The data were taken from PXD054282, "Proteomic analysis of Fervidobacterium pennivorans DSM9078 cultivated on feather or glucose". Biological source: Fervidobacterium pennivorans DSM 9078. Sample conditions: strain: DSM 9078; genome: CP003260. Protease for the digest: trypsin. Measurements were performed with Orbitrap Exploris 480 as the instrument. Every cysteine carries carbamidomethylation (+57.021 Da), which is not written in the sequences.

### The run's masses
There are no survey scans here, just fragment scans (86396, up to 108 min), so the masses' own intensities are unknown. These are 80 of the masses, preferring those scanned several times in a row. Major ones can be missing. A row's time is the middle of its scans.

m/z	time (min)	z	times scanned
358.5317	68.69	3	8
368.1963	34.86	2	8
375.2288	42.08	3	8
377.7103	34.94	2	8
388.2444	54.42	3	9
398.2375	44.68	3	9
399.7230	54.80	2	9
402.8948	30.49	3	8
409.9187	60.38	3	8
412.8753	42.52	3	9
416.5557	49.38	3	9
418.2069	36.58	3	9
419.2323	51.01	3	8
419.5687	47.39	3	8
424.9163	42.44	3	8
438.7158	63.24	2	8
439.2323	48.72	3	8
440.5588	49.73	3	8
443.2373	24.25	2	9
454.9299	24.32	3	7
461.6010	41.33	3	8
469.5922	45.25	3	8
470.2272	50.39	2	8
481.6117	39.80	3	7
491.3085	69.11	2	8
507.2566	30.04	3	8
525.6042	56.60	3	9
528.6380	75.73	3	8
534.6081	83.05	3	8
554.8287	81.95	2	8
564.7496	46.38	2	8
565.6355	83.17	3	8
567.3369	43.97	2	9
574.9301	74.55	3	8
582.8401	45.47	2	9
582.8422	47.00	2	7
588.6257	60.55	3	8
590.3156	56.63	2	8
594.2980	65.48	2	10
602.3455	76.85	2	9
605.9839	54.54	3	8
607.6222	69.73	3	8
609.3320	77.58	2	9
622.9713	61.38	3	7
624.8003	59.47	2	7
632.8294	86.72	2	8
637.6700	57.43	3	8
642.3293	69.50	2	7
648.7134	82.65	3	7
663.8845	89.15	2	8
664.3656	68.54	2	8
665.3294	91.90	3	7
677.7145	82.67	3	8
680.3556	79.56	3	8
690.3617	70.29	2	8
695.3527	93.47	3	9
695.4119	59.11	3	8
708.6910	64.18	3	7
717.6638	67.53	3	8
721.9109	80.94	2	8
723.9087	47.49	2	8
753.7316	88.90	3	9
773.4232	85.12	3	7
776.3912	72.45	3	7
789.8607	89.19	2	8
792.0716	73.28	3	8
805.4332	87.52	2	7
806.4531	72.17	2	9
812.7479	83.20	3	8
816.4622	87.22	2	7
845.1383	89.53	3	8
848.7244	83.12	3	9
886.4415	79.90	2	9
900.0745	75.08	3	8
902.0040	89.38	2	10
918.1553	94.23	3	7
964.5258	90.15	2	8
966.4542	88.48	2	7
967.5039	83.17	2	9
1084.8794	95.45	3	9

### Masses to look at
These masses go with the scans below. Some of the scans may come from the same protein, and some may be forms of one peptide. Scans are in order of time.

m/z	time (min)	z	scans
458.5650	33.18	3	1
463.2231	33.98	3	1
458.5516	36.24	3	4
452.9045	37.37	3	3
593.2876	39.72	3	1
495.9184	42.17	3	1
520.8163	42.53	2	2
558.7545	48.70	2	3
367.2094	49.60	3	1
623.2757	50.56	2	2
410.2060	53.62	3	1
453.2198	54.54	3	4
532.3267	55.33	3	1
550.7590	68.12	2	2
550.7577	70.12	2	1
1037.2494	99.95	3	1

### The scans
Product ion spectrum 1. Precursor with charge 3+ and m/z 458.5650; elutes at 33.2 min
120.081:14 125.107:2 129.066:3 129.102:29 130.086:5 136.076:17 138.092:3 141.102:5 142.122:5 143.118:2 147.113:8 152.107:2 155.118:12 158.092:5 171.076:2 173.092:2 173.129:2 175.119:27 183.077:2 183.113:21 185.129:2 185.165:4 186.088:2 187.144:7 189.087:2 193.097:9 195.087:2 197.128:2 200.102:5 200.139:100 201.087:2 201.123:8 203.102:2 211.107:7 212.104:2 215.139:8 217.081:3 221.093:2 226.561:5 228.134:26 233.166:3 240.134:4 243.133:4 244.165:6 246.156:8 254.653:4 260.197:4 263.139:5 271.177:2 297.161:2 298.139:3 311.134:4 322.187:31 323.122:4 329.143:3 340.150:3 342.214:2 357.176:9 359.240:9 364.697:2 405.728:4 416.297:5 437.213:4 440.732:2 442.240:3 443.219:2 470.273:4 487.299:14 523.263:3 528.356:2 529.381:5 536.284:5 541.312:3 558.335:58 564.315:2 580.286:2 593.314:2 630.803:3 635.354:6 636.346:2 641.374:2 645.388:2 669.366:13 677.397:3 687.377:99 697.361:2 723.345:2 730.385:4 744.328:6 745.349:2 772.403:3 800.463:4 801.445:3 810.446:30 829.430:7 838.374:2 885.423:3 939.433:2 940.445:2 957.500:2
Marked peaks: Imm-F 120.081; y1-17 158.092; y1 175.119; a2 187.144; b2-18 197.128; b2 215.139; y2 322.187; y3 437.213; y4 536.284; y10^2 580.286; y11^2 630.803; y5 635.354; y6 772.403; y7 829.430; y8-17 940.445; y8 957.500
Rank 1: LTDSQGHVVDFR
Chance of being right: 99%
Source protein: ATPase with chaperone activity, ATP-binding subunit (Ferpe_0424, H9UAM1)
Probable co-eluting peptide: NLEAQLAR/2 at m/z 457.76, with b2 228.134; y2 246.156; b3 357.176; y3 359.240; y4 487.299; y5 558.335; y6 687.377; y7 800.463

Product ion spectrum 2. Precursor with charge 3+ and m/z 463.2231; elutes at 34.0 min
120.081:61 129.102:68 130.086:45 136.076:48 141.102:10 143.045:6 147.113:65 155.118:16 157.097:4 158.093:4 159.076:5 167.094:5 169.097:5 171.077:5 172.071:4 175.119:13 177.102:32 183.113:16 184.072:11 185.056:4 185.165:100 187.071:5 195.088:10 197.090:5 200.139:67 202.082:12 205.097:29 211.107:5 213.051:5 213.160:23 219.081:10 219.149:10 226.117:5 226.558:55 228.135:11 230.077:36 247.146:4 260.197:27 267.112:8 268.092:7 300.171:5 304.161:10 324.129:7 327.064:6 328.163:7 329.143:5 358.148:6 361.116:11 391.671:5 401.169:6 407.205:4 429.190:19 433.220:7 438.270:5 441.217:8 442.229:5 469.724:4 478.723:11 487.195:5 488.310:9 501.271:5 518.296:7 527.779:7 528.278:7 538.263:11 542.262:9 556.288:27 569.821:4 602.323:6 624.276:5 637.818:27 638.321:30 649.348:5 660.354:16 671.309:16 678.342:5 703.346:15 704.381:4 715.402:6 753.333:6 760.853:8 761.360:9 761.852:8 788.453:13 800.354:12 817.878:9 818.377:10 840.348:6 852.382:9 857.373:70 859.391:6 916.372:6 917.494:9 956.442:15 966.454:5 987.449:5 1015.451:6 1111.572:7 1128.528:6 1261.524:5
Marked peaks: Imm-F 120.081; y1-17 158.093; y1 175.119; a2 200.139; b2-17 211.107; b2 228.135; y2 304.161; y6-18^2 391.671; y7^2 429.190; y3 441.217; y8-18^2 469.724; y8^2 478.723; y4 542.262; y5 671.309; y6 800.354; y7-17 840.348; y7 857.373; y8 956.442
Rank 1: NLGFVGEETHER
Chance of being right: 99%
Source protein: ATPase with chaperone activity, ATP-binding subunit (Ferpe_0424, H9UAM1)

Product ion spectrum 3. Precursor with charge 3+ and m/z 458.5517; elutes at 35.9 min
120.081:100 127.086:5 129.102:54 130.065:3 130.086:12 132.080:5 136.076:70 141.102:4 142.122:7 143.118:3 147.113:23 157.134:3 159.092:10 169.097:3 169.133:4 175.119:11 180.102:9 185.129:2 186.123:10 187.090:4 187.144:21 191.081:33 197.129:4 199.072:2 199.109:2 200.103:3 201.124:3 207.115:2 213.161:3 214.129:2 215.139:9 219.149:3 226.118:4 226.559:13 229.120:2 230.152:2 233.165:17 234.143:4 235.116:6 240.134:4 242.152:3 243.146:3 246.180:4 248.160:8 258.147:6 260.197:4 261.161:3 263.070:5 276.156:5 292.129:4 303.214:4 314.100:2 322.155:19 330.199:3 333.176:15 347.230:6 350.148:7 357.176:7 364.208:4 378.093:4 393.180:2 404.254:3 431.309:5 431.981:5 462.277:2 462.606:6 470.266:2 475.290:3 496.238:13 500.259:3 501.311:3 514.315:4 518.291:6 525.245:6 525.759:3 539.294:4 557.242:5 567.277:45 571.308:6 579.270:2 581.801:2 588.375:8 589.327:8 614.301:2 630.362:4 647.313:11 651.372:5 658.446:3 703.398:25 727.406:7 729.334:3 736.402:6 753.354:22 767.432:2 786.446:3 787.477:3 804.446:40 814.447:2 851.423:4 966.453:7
Marked peaks: Imm-F 120.081; y1-18 129.102; y1-17 130.086; y1 147.113; a2 233.165; b2-18 243.146; y2-18 258.147; b2 261.161; y2 276.156; y3 404.254; y4 518.291; y9-64^2 525.245; y9^2 557.242; y5 589.327; y6 736.402; y7 851.423; y8 966.453
Rank 1: FLM(ox)DDFANKEK
Chance of being right: 99%
Source protein: Purine-binding chemotaxis protein CheW (ENT78_01425, A0A7V4NDK7)
Probable co-eluting peptide: ITDLQLSK/2 at m/z 459.27, with b2 215.139; y2 234.143; y3 347.230; y4 475.290; b5 571.308; y5 588.375; y6 703.398; y7 804.446

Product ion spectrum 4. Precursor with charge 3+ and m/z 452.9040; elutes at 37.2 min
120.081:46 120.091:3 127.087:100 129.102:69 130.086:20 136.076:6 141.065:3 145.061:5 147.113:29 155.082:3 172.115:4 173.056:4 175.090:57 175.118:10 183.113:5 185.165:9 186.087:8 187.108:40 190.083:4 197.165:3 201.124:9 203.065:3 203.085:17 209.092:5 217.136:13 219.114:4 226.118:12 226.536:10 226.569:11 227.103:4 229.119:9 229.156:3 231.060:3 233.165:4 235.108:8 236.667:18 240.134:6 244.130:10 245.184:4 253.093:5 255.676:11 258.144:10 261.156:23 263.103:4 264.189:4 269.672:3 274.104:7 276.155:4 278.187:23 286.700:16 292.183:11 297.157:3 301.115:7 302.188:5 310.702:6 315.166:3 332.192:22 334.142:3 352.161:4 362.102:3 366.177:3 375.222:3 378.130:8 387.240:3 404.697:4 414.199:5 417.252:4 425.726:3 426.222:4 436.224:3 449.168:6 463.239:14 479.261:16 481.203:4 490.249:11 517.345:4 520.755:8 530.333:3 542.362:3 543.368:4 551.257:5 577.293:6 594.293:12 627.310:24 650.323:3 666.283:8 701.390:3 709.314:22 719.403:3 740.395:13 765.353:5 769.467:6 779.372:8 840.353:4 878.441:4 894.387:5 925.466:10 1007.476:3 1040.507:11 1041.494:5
Marked peaks: Imm-F 120.081; b2^2 129.102; y1-17 130.086; y1 147.113; y4^2 240.134; y2-17 244.130; y2 261.156; y3-17 315.166; y3 332.192; int MDD 362.102; int DDF 378.130; b3-17 387.240; int DDFA 449.168; y4 479.261; b4 517.345; y5 594.293; y6 709.314; y7 840.353; b7 878.441
Rank 1: KKFLMDDFANK
Chance of being right: 99%
Source protein: Purine-binding chemotaxis protein CheW (ENT78_01425, A0A7V4NDK7)
Probable co-eluting peptide: AMLDGQIHDVEK/3 at m/z 452.56, with b2 203.085; y2 276.155; y3 375.222; y4 490.249; y5 627.310; y6 740.395; y8 925.466; y9 1040.507

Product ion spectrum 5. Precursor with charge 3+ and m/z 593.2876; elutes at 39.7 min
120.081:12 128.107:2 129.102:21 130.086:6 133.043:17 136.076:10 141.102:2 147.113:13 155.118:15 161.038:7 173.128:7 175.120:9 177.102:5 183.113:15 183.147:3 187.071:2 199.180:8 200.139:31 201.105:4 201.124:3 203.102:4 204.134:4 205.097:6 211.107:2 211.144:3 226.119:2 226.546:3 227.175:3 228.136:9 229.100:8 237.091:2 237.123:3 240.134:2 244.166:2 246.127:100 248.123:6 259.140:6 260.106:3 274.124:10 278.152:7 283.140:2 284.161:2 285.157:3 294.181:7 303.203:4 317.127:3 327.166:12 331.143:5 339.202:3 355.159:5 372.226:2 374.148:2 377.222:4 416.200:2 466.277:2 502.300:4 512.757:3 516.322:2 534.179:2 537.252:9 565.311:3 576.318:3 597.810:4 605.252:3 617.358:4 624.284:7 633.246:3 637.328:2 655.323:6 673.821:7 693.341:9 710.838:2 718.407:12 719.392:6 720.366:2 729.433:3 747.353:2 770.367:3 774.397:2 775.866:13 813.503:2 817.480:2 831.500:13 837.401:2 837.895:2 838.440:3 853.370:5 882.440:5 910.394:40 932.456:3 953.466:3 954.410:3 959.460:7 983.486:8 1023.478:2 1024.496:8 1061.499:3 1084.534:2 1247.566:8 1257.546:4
Relative to scan 2, the neutral mass is about 390.19 Da heavier. Shared peaks include that scan's b2. Moved by the same mass, divided by the ion's charge: that scan's y1 to 565.311 (y4 here), y4 to 932.456 (y7 here), y5 to 1061.499 (y8 here), y7 to 1247.566 (y10 here), y7^2 to 624.284 (y10^2 here).
Marked peaks: Imm-F 120.081; y1-18 129.102; y1-17 130.086; y1 147.113; a2 200.139; b2-17 211.107; b2 228.136; b3 285.157; y2 294.181; y4 565.311; y10^2 624.284; y11^2 673.821; y12^2 747.353; y13^2 775.866; y7 932.456; y8 1061.499; y10 1247.566
Rank 1: NLGFVGEETHERDFK
Chance of being right: 99%
Source protein: ATPase with chaperone activity, ATP-binding subunit (Ferpe_0424, H9UAM1)
Probable co-eluting peptide: CIGCGVCVMK/2 at m/z 592.26, with b2 274.124; y2 278.152; b3 331.143; y3 377.222; y4 537.252; y6 693.341; y7 853.370; y8 910.394; y9 1023.478

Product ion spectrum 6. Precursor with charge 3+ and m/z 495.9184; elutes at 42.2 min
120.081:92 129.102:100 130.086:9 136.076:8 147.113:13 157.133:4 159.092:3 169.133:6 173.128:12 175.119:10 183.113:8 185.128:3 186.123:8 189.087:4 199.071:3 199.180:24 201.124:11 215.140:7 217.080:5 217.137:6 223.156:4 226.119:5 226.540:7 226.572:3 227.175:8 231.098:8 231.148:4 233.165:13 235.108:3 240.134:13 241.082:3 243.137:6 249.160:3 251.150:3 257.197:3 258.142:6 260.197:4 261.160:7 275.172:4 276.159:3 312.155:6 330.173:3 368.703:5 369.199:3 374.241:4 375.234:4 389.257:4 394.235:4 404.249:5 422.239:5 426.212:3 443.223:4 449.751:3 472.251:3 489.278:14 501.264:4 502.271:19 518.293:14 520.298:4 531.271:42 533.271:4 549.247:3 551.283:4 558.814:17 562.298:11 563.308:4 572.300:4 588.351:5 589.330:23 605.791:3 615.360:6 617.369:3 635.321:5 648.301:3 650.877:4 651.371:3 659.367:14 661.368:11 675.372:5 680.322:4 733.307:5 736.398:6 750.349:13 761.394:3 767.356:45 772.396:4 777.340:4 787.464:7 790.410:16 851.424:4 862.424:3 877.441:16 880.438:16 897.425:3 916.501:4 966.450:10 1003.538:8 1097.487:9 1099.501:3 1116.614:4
Compared with scan 3, the neutral mass is about 112.10 Da heavier. Shared peaks include scan 3's y1, y2, y3, y4, y5, y6, y7 and y8.
Marked peaks: Imm-F 120.081; y1-18 129.102; y1-17 130.086; y1 147.113; b3-18^2 186.123; y2-18 258.142; y2 276.159; y6^2 368.703; b3 389.257; y3 404.249; y7^2 426.212; int ANKE 443.223; y4-17 501.264; y4 518.293; b4 520.298; y9^2 549.247; y5-17 572.300; y5 589.330; b5 635.321; y6 736.398; b6 750.349; y7 851.424; b7 897.425; y8 966.450; y9 1097.487
Rank 1: KFLMDDFANKEK
Chance of being right: 99%
Source protein: Purine-binding chemotaxis protein CheW (ENT78_01425, A0A7V4NDK7)
Probable co-eluting peptide: LSEVGMNLK/2 at m/z 495.77, with b2 201.124; y2 260.197; y3 374.241; y5 562.298; y6 661.368; y7 790.410; y8 877.441

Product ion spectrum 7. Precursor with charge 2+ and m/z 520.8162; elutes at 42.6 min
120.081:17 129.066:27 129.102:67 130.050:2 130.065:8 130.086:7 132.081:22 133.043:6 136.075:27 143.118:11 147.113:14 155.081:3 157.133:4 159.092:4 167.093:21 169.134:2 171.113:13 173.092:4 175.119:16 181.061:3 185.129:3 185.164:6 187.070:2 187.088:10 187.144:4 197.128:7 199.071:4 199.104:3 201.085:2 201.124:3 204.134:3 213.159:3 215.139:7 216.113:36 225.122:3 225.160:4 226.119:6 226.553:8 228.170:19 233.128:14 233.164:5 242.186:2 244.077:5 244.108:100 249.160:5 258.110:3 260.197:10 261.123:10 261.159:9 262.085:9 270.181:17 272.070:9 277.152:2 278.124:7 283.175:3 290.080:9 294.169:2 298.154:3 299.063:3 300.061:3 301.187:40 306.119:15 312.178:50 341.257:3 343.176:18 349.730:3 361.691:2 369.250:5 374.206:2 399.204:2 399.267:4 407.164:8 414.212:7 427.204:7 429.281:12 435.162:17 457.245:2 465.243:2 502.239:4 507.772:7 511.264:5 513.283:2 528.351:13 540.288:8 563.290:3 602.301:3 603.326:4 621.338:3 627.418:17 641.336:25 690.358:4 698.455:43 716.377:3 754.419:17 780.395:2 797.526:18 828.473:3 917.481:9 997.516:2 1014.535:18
Marked peaks: Imm-F 120.081; y1-18 129.102; y1-17 130.086; y1 147.113; a2 185.164; b2 213.159; y4^2 233.128; y2 261.159; y4 465.243; y5 602.301; y7 828.473
Rank 1: VIILHGFNK
Chance of being right: 90%
Source protein: DUF3783 domain-containing protein (Ferpe_1166, H9UCM1)

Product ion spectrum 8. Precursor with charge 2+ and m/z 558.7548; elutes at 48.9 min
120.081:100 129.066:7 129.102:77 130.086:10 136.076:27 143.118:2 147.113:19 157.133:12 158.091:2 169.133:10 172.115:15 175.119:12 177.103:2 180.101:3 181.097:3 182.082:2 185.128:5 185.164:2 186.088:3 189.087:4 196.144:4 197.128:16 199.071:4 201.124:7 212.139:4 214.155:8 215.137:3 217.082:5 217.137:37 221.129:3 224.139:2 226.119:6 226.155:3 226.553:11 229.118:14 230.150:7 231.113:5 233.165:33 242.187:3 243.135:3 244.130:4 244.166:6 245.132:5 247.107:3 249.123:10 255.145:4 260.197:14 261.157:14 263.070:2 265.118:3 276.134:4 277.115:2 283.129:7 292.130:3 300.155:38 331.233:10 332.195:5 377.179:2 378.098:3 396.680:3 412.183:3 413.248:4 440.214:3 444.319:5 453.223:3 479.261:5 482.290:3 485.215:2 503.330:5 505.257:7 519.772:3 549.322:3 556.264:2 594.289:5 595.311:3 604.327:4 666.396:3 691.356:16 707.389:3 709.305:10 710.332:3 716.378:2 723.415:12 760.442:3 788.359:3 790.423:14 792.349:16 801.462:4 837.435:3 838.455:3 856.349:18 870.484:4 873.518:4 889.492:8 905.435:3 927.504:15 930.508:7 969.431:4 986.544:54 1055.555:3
Compared with scan 3, the neutral mass is about 257.14 Da lighter. The peaks in common include that scan's b2 and y1. Shifted by that mass: that scan's y5 to 332.195 (y3 here), y6 to 479.261 (y4 here), y7 to 594.289 (y5 here), y8 to 709.305 (y6 here).
Marked peaks: Imm-F 120.081; y1-18 129.102; y1-17 130.086; y1 147.113; a2 233.165; y2-17 244.130; b2 261.157; y3 332.195; int M(ox)DD 378.098; y8-64^2 453.223; y4 479.261; y8^2 485.215; y5 594.289; y6 709.305; y7-64 792.349; b7 856.349; y8-64 905.435; y8 969.431
Rank 1: FLM(ox)DDFANK
Chance of being right: 99%
Source protein: Purine-binding chemotaxis protein CheW (ENT78_01425, A0A7V4NDK7)

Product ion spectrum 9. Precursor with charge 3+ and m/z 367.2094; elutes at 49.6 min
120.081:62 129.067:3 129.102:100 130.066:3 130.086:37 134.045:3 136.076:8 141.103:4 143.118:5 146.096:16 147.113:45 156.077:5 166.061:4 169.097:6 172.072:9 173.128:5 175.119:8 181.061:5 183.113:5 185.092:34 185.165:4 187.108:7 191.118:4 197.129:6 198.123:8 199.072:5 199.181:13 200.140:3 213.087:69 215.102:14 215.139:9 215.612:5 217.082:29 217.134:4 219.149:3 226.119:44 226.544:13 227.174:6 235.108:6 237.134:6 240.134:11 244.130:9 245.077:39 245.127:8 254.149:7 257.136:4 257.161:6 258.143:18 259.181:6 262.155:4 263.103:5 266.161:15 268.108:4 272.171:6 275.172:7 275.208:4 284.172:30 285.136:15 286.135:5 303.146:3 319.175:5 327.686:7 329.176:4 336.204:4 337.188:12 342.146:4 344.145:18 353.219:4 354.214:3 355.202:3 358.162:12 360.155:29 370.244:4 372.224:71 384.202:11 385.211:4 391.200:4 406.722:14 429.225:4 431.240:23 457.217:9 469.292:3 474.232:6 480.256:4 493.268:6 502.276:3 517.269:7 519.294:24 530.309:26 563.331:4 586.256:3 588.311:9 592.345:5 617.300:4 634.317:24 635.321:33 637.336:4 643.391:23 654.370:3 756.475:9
Marked peaks: Imm-F 120.081; y1-18 129.102; y1-17 130.086; y1 147.113; a2 187.108; b2 215.102; y2-18 266.161; y2 284.172; b3 344.145; int DEI 358.162; int VFH 384.202; y3 431.240; y4 530.309; y5 643.391; y6 756.475
Rank 1: VDEIIVFHK
Chance of being right: 99%
Source protein: ATPase with chaperone activity, ATP-binding subunit (Ferpe_0424, H9UAM1)

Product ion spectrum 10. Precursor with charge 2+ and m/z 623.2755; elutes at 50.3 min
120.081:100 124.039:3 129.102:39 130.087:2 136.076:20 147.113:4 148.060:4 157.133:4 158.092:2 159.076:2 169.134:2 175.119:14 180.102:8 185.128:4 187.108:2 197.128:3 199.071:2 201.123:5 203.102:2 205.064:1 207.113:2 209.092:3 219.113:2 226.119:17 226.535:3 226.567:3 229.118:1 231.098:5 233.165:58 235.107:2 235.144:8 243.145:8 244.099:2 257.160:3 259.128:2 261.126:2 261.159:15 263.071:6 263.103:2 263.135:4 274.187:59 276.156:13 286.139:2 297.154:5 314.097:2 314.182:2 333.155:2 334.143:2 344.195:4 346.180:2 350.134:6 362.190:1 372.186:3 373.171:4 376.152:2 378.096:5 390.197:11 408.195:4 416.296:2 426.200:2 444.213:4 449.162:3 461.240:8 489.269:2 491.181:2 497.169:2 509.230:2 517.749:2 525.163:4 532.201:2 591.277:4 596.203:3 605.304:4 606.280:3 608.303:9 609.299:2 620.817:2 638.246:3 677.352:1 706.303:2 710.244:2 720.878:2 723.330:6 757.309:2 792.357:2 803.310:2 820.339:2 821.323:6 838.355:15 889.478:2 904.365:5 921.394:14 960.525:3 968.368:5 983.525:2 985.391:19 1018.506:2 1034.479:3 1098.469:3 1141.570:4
Compared with scan 3, the neutral mass is about 128.10 Da lighter. Recurring here: that scan's b2. Shifted by that mass: scan 3's y2 to 148.060 (y1 here), y3 to 276.156 (y2 here), y4 to 390.197 (y3 here), y6 to 608.303 (y5 here), y7 to 723.330 (y6 here).
Marked peaks: Imm-F 120.081; y1 148.060; int FA 219.113; a2 233.165; int DF-28 235.107; int NK 243.145; y2-17 259.128; int LM(ox) 261.126; b2 261.159; int M(ox)D 263.071; int DF 263.103; y2 276.156; int ANK 314.182; int FAN 333.155; b3-64 344.195; y3-18 372.186; y3-17 373.171; int LM(ox)D 376.152; int M(ox)DD 378.096; y3 390.197; b3 408.195; int LM(ox)DD 491.181; int M(ox)DDF 525.163; y5-17 591.277; y5 608.303; b5 638.246; y6-17 706.303; y6 723.330; b7-64 792.357; y7-18 820.339; y7-17 821.323; y7 838.355; y8-64 921.394; y8-17 968.368; y8 985.391; y9-64 1034.479; y9 1098.469
Rank 1: FLM(ox)DDFANKE
Chance of being right: 99%
Source protein: Purine-binding chemotaxis protein CheW (ENT78_01425, A0A7V4NDK7)

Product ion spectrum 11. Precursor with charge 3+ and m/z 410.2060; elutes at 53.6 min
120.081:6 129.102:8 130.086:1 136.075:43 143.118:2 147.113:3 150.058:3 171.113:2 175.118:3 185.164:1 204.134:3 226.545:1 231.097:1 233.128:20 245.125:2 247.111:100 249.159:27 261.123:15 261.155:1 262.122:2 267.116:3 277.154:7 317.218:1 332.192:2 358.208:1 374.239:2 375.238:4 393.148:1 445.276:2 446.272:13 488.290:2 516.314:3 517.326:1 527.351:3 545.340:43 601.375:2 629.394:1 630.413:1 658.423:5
Relative to scan 4, this peptide measures about 128.09 Da lighter. The peaks in common include that scan's y1, y2 and y3.
Marked peaks: Imm-F 120.081; y1-18 129.102; y1-17 130.086; y1 147.113; y2 261.155; y3 332.192
Rank 1: KFLMDDFANK
Chance of being right: 90%
Source protein: Purine-binding chemotaxis protein CheW (ENT78_01425, A0A7V4NDK7)
Probable co-eluting peptide: M(ox)KVLILAAGLGK/3 at m/z 410.59, with y2 204.134; y3 317.218; y4 374.239; y5 445.276; b4 488.290; y6 516.314; b5 601.375; y7 629.394

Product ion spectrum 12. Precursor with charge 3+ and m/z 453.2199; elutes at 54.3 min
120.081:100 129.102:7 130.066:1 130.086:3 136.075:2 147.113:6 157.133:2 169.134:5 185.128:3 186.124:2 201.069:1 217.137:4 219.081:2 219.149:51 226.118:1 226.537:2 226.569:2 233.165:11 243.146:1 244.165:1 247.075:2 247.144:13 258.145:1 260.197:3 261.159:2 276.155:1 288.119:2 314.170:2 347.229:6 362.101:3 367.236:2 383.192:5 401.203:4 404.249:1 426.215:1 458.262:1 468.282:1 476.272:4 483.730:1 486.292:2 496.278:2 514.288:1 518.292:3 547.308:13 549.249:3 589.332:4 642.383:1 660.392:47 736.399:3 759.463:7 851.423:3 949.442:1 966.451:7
Relative to scan 3, the neutral mass is about 16.00 Da lighter. Recurring here: scan 3's y1, y2, y3, y4, y5, y6, y7 and y8. Moved by the same mass, divided by the ion's charge: scan 3's y9^2 to 549.249.
Marked peaks: Imm-F 120.081; y1-18 129.102; y2-17^2 130.066; y1-17 130.086; y1 147.113; int MD-28 219.081; a2 233.165; b2-18 243.146; int MD 247.075; y2-18 258.145; b2 261.159; y2 276.155; int MDD 362.101; y3 404.249; y7^2 426.215; y8^2 483.730; y4 518.292; y9^2 549.249; y5 589.332; y6 736.399; y7 851.423; y8 966.451
Rank 1: FLMDDFANKEK
Chance of being right: 99%
Source protein: Purine-binding chemotaxis protein CheW (ENT78_01425, A0A7V4NDK7)
Probable co-eluting peptide: FVLAESIK/2 at m/z 453.77, with b2 247.144; y2 260.197; y3 347.229; y4 476.272; y5 547.308; y6 660.392; y7 759.463

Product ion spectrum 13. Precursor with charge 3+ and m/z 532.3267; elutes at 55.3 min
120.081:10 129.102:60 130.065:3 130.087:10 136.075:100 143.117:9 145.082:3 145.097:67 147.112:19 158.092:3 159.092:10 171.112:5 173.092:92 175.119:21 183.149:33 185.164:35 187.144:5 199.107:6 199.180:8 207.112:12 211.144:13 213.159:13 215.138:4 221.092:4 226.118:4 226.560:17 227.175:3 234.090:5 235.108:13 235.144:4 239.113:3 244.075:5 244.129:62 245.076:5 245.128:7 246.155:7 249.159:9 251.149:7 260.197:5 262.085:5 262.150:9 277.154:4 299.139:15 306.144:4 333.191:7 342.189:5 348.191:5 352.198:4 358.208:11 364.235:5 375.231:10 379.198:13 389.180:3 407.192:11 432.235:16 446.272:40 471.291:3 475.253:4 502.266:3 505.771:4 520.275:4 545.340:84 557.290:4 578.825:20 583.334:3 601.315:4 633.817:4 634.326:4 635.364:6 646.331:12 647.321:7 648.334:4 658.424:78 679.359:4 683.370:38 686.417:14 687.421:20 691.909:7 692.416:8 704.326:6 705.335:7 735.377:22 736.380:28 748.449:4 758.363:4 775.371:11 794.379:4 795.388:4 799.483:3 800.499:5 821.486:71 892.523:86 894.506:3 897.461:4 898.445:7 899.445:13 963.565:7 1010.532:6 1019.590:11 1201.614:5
Compared with scan 7, this peptide measures about 554.34 Da heavier. The peaks in common include scan 7's b2 and y1. Shifted by that mass: that scan's y4 to 1019.590 (y9 here).
Marked peaks: Imm-F 120.081; y1-18 129.102; y1-17 130.087; y1 147.112; a2 185.164; y3^2 187.144; b2 213.159; y2 260.197; y10^2 578.825; y11^2 635.364; y12^2 691.909; y12^2 13C 692.416; y13^2 748.449; b8 894.506; y9 1019.590
Rank 1: VIILHGFNKAEILK
Chance of being right: 90%
Source protein: DUF3783 domain-containing protein (Ferpe_1166, H9UCM1)
Probable co-eluting peptide: TAAYIVAISR/2 at m/z 532.81, with b2 173.092; y1 175.119; b3 244.129; y2 262.150; b4 407.192; y4 446.272; b5 520.275; y5 545.340; y6 658.424; y7 821.486; y8 892.523; y9 963.565

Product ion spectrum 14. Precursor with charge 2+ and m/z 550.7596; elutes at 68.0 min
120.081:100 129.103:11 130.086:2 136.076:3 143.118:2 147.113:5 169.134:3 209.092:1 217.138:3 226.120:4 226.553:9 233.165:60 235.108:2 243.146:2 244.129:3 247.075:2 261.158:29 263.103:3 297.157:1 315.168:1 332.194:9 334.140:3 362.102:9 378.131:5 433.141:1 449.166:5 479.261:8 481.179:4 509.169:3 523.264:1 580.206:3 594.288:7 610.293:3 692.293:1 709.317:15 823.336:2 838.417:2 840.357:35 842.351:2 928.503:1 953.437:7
Relative to scan 8, this peptide measures about 15.99 Da lighter. The peaks in common include that scan's b2, y1, y3, y4, y5 and y6. Moved by the same mass: scan 8's b7 to 840.357, y8 to 953.437.
Marked peaks: Imm-F 120.081; y1-18 129.103; y1-17 130.086; y1 147.113; a2 233.165; int DF-28 235.108; b2-18 243.146; y2-17 244.129; int MD 247.075; b2 261.158; int DF 263.103; y3-17 315.168; y3 332.194; int DFA 334.140; int MDD 362.102; int DDF 378.131; int DDFA 449.166; y4 479.261; int MDDF 509.169; y5 594.288; y6-17 692.293; y6 709.317; y7-17 823.336; b7 840.357; y8 953.437
Rank 1: FLMDDFANK
Chance of being right: 99%
Source protein: Purine-binding chemotaxis protein CheW (ENT78_01425, A0A7V4NDK7)

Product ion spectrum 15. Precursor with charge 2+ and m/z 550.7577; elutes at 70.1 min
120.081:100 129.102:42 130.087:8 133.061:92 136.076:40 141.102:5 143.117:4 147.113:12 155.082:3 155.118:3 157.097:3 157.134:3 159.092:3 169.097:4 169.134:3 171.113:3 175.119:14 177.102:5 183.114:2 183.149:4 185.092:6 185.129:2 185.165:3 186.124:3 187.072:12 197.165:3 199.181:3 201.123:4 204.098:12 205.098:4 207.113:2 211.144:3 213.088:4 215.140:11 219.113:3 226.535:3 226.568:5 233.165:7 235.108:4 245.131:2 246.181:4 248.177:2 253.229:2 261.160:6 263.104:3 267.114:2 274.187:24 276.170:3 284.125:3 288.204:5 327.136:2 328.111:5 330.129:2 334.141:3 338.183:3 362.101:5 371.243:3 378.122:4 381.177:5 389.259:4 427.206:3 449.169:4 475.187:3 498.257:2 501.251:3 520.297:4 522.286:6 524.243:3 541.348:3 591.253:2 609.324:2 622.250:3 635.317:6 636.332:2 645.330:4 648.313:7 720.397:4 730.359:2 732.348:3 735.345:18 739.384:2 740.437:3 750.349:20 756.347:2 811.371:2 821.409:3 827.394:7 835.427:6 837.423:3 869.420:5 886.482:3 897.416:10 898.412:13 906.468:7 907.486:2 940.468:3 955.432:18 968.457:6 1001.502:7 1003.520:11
Against scan 6, this peptide measures about 385.23 Da lighter. The peaks in common include scan 6's b3, b4, b5, b6 and b7. Shifted by that mass: scan 6's y4 to 133.061 (y1 here), y5 to 204.098 (y2 here).
Marked peaks: Imm-F 120.081; y1 133.061; y2-17 187.072; y2 204.098; a2 248.177; b2 276.170; y3-17 334.141; int MDD 362.101; b3-18 371.243; b3 389.259; y4-17 449.169; int LMDD 475.187; b4 520.297; b5 635.317; b6-18 732.348; b6 750.349; a7 869.420; b7 897.416; b8 968.457
Rank 1: KFLMDDFAN
Chance of being right: 99%
Source protein: Purine-binding chemotaxis protein CheW (ENT78_01425, A0A7V4NDK7)

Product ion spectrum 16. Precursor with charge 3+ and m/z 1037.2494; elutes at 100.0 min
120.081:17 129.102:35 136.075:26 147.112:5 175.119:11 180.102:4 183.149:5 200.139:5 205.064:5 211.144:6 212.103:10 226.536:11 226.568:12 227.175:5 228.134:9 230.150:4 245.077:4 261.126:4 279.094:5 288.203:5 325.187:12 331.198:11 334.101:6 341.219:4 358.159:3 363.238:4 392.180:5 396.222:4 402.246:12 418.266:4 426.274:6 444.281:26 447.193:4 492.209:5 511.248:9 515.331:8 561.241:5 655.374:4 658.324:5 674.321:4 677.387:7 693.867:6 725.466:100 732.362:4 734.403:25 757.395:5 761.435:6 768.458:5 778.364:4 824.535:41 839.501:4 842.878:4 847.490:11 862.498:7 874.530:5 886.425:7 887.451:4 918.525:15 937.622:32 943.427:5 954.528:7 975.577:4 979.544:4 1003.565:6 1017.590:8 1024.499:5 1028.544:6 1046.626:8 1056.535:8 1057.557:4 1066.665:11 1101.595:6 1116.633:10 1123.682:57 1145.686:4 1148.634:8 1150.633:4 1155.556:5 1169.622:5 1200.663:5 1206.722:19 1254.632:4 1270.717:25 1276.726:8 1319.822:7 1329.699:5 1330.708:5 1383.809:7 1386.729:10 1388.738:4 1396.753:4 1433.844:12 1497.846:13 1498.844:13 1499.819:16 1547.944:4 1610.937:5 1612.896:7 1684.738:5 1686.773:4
Marked peaks: Imm-F 120.081; y1 175.119; int IP-28 183.149; int NI-28 200.139; int M(ox)G 205.064; int IP 211.144; int PN 212.103; int II 227.175; int NI 228.134; int TK 230.150; int LM(ox) 261.126; y2 288.203; int IPN 325.187; b3 331.198; int IIN 341.219; y6^2 363.238; int PNIA 396.222; y3 402.246; b4-18 426.274; b4 444.281; int LM(ox)GE 447.193; int PNIAD 511.248; y4 515.331; b6 655.374; int PNIADF 658.324; b13^2 693.867; y6 725.466; b7 768.458; y7 824.535; b8 839.501; y8 937.622; b9 954.528; y27^3 1003.565; y9 1066.665; b10 1101.595; y10 1123.682; b11 1200.663; y11-64 1206.722; y11 1270.717; b12 1329.699; b12 13C 1330.708; y12 1383.809; b13 1386.729; y13-64 1433.844; y13 1497.846; y13 13C 1498.844; b14 1499.819; y14 1610.937; b15 1612.896
Rank 1: TTKIPNIADFVEGIINLM(ox)GEIVPIINLR
Chance of being right: 99%
Source protein: Purine-binding chemotaxis protein CheW (ENT78_01425, A0A7V4NDK7)
Probable co-eluting peptide: KYDLLDEFMVDDAEYIMVALGSTAGTIK/3 at m/z 1036.84, with y1 147.112; y4 418.266; y7 677.387; y8 734.403; y9 847.490; y10 918.525; y11 1017.590; b8 1024.499; y12 1148.634; b14 1684.738

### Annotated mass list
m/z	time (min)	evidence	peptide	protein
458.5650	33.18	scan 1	LTDSQGHVVDFR	ATPase with chaperone activity, ATP-binding subunit (H9UAM1)
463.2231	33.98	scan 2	NLGFVGEETHER	ATPase with chaperone activity, ATP-binding subunit (H9UAM1)
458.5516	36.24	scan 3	FLM(ox)DDFANKEK	Purine-binding chemotaxis protein CheW (A0A7V4NDK7)
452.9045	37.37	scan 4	KKFLMDDFANK	Purine-binding chemotaxis protein CheW (A0A7V4NDK7)
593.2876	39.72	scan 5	NLGFVGEETHERDFK	ATPase with chaperone activity, ATP-binding subunit (H9UAM1)
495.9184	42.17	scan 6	KFLMDDFANKEK	Purine-binding chemotaxis protein CheW (A0A7V4NDK7)
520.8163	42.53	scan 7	VIILHGFNK	DUF3783 domain-containing protein (H9UCM1)
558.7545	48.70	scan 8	FLM(ox)DDFANK	Purine-binding chemotaxis protein CheW (A0A7V4NDK7)
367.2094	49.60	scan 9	VDEIIVFHK	ATPase with chaperone activity, ATP-binding subunit (H9UAM1)
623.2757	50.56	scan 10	FLM(ox)DDFANKE	Purine-binding chemotaxis protein CheW (A0A7V4NDK7)
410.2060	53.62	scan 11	KFLMDDFANK	Purine-binding chemotaxis protein CheW (A0A7V4NDK7)
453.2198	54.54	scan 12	FLMDDFANKEK	Purine-binding chemotaxis protein CheW (A0A7V4NDK7)
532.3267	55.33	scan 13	VIILHGFNKAEILK	DUF3783 domain-containing protein (H9UCM1)
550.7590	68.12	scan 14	FLMDDFANK	Purine-binding chemotaxis protein CheW (A0A7V4NDK7)
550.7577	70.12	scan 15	KFLMDDFAN	Purine-binding chemotaxis protein CheW (A0A7V4NDK7)
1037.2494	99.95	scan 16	TTKIPNIADFVEGIINLM(ox)GEIVPIINLR	Purine-binding chemotaxis protein CheW (A0A7V4NDK7)

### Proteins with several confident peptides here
- Scans 1, 2, 5 and 9: 4 peptides of ATPase with chaperone activity, ATP-binding subunit (Ferpe_0424, H9UAM1). These scans cover residues 646-657, 678-692 and 714-722 of its 828 residues.
- Scans 3, 4, 6, 8, 10, 11, 12, 14, 15 and 16: 8 peptides of Purine-binding chemotaxis protein CheW (ENT78_01425, A0A7V4NDK7). These scans cover residues 31-71 of its 150 residues.
- Scans 7 and 13: 2 peptides of DUF3783 domain-containing protein (Ferpe_1166, H9UCM1). These scans cover residues 8-21 of its 78 residues.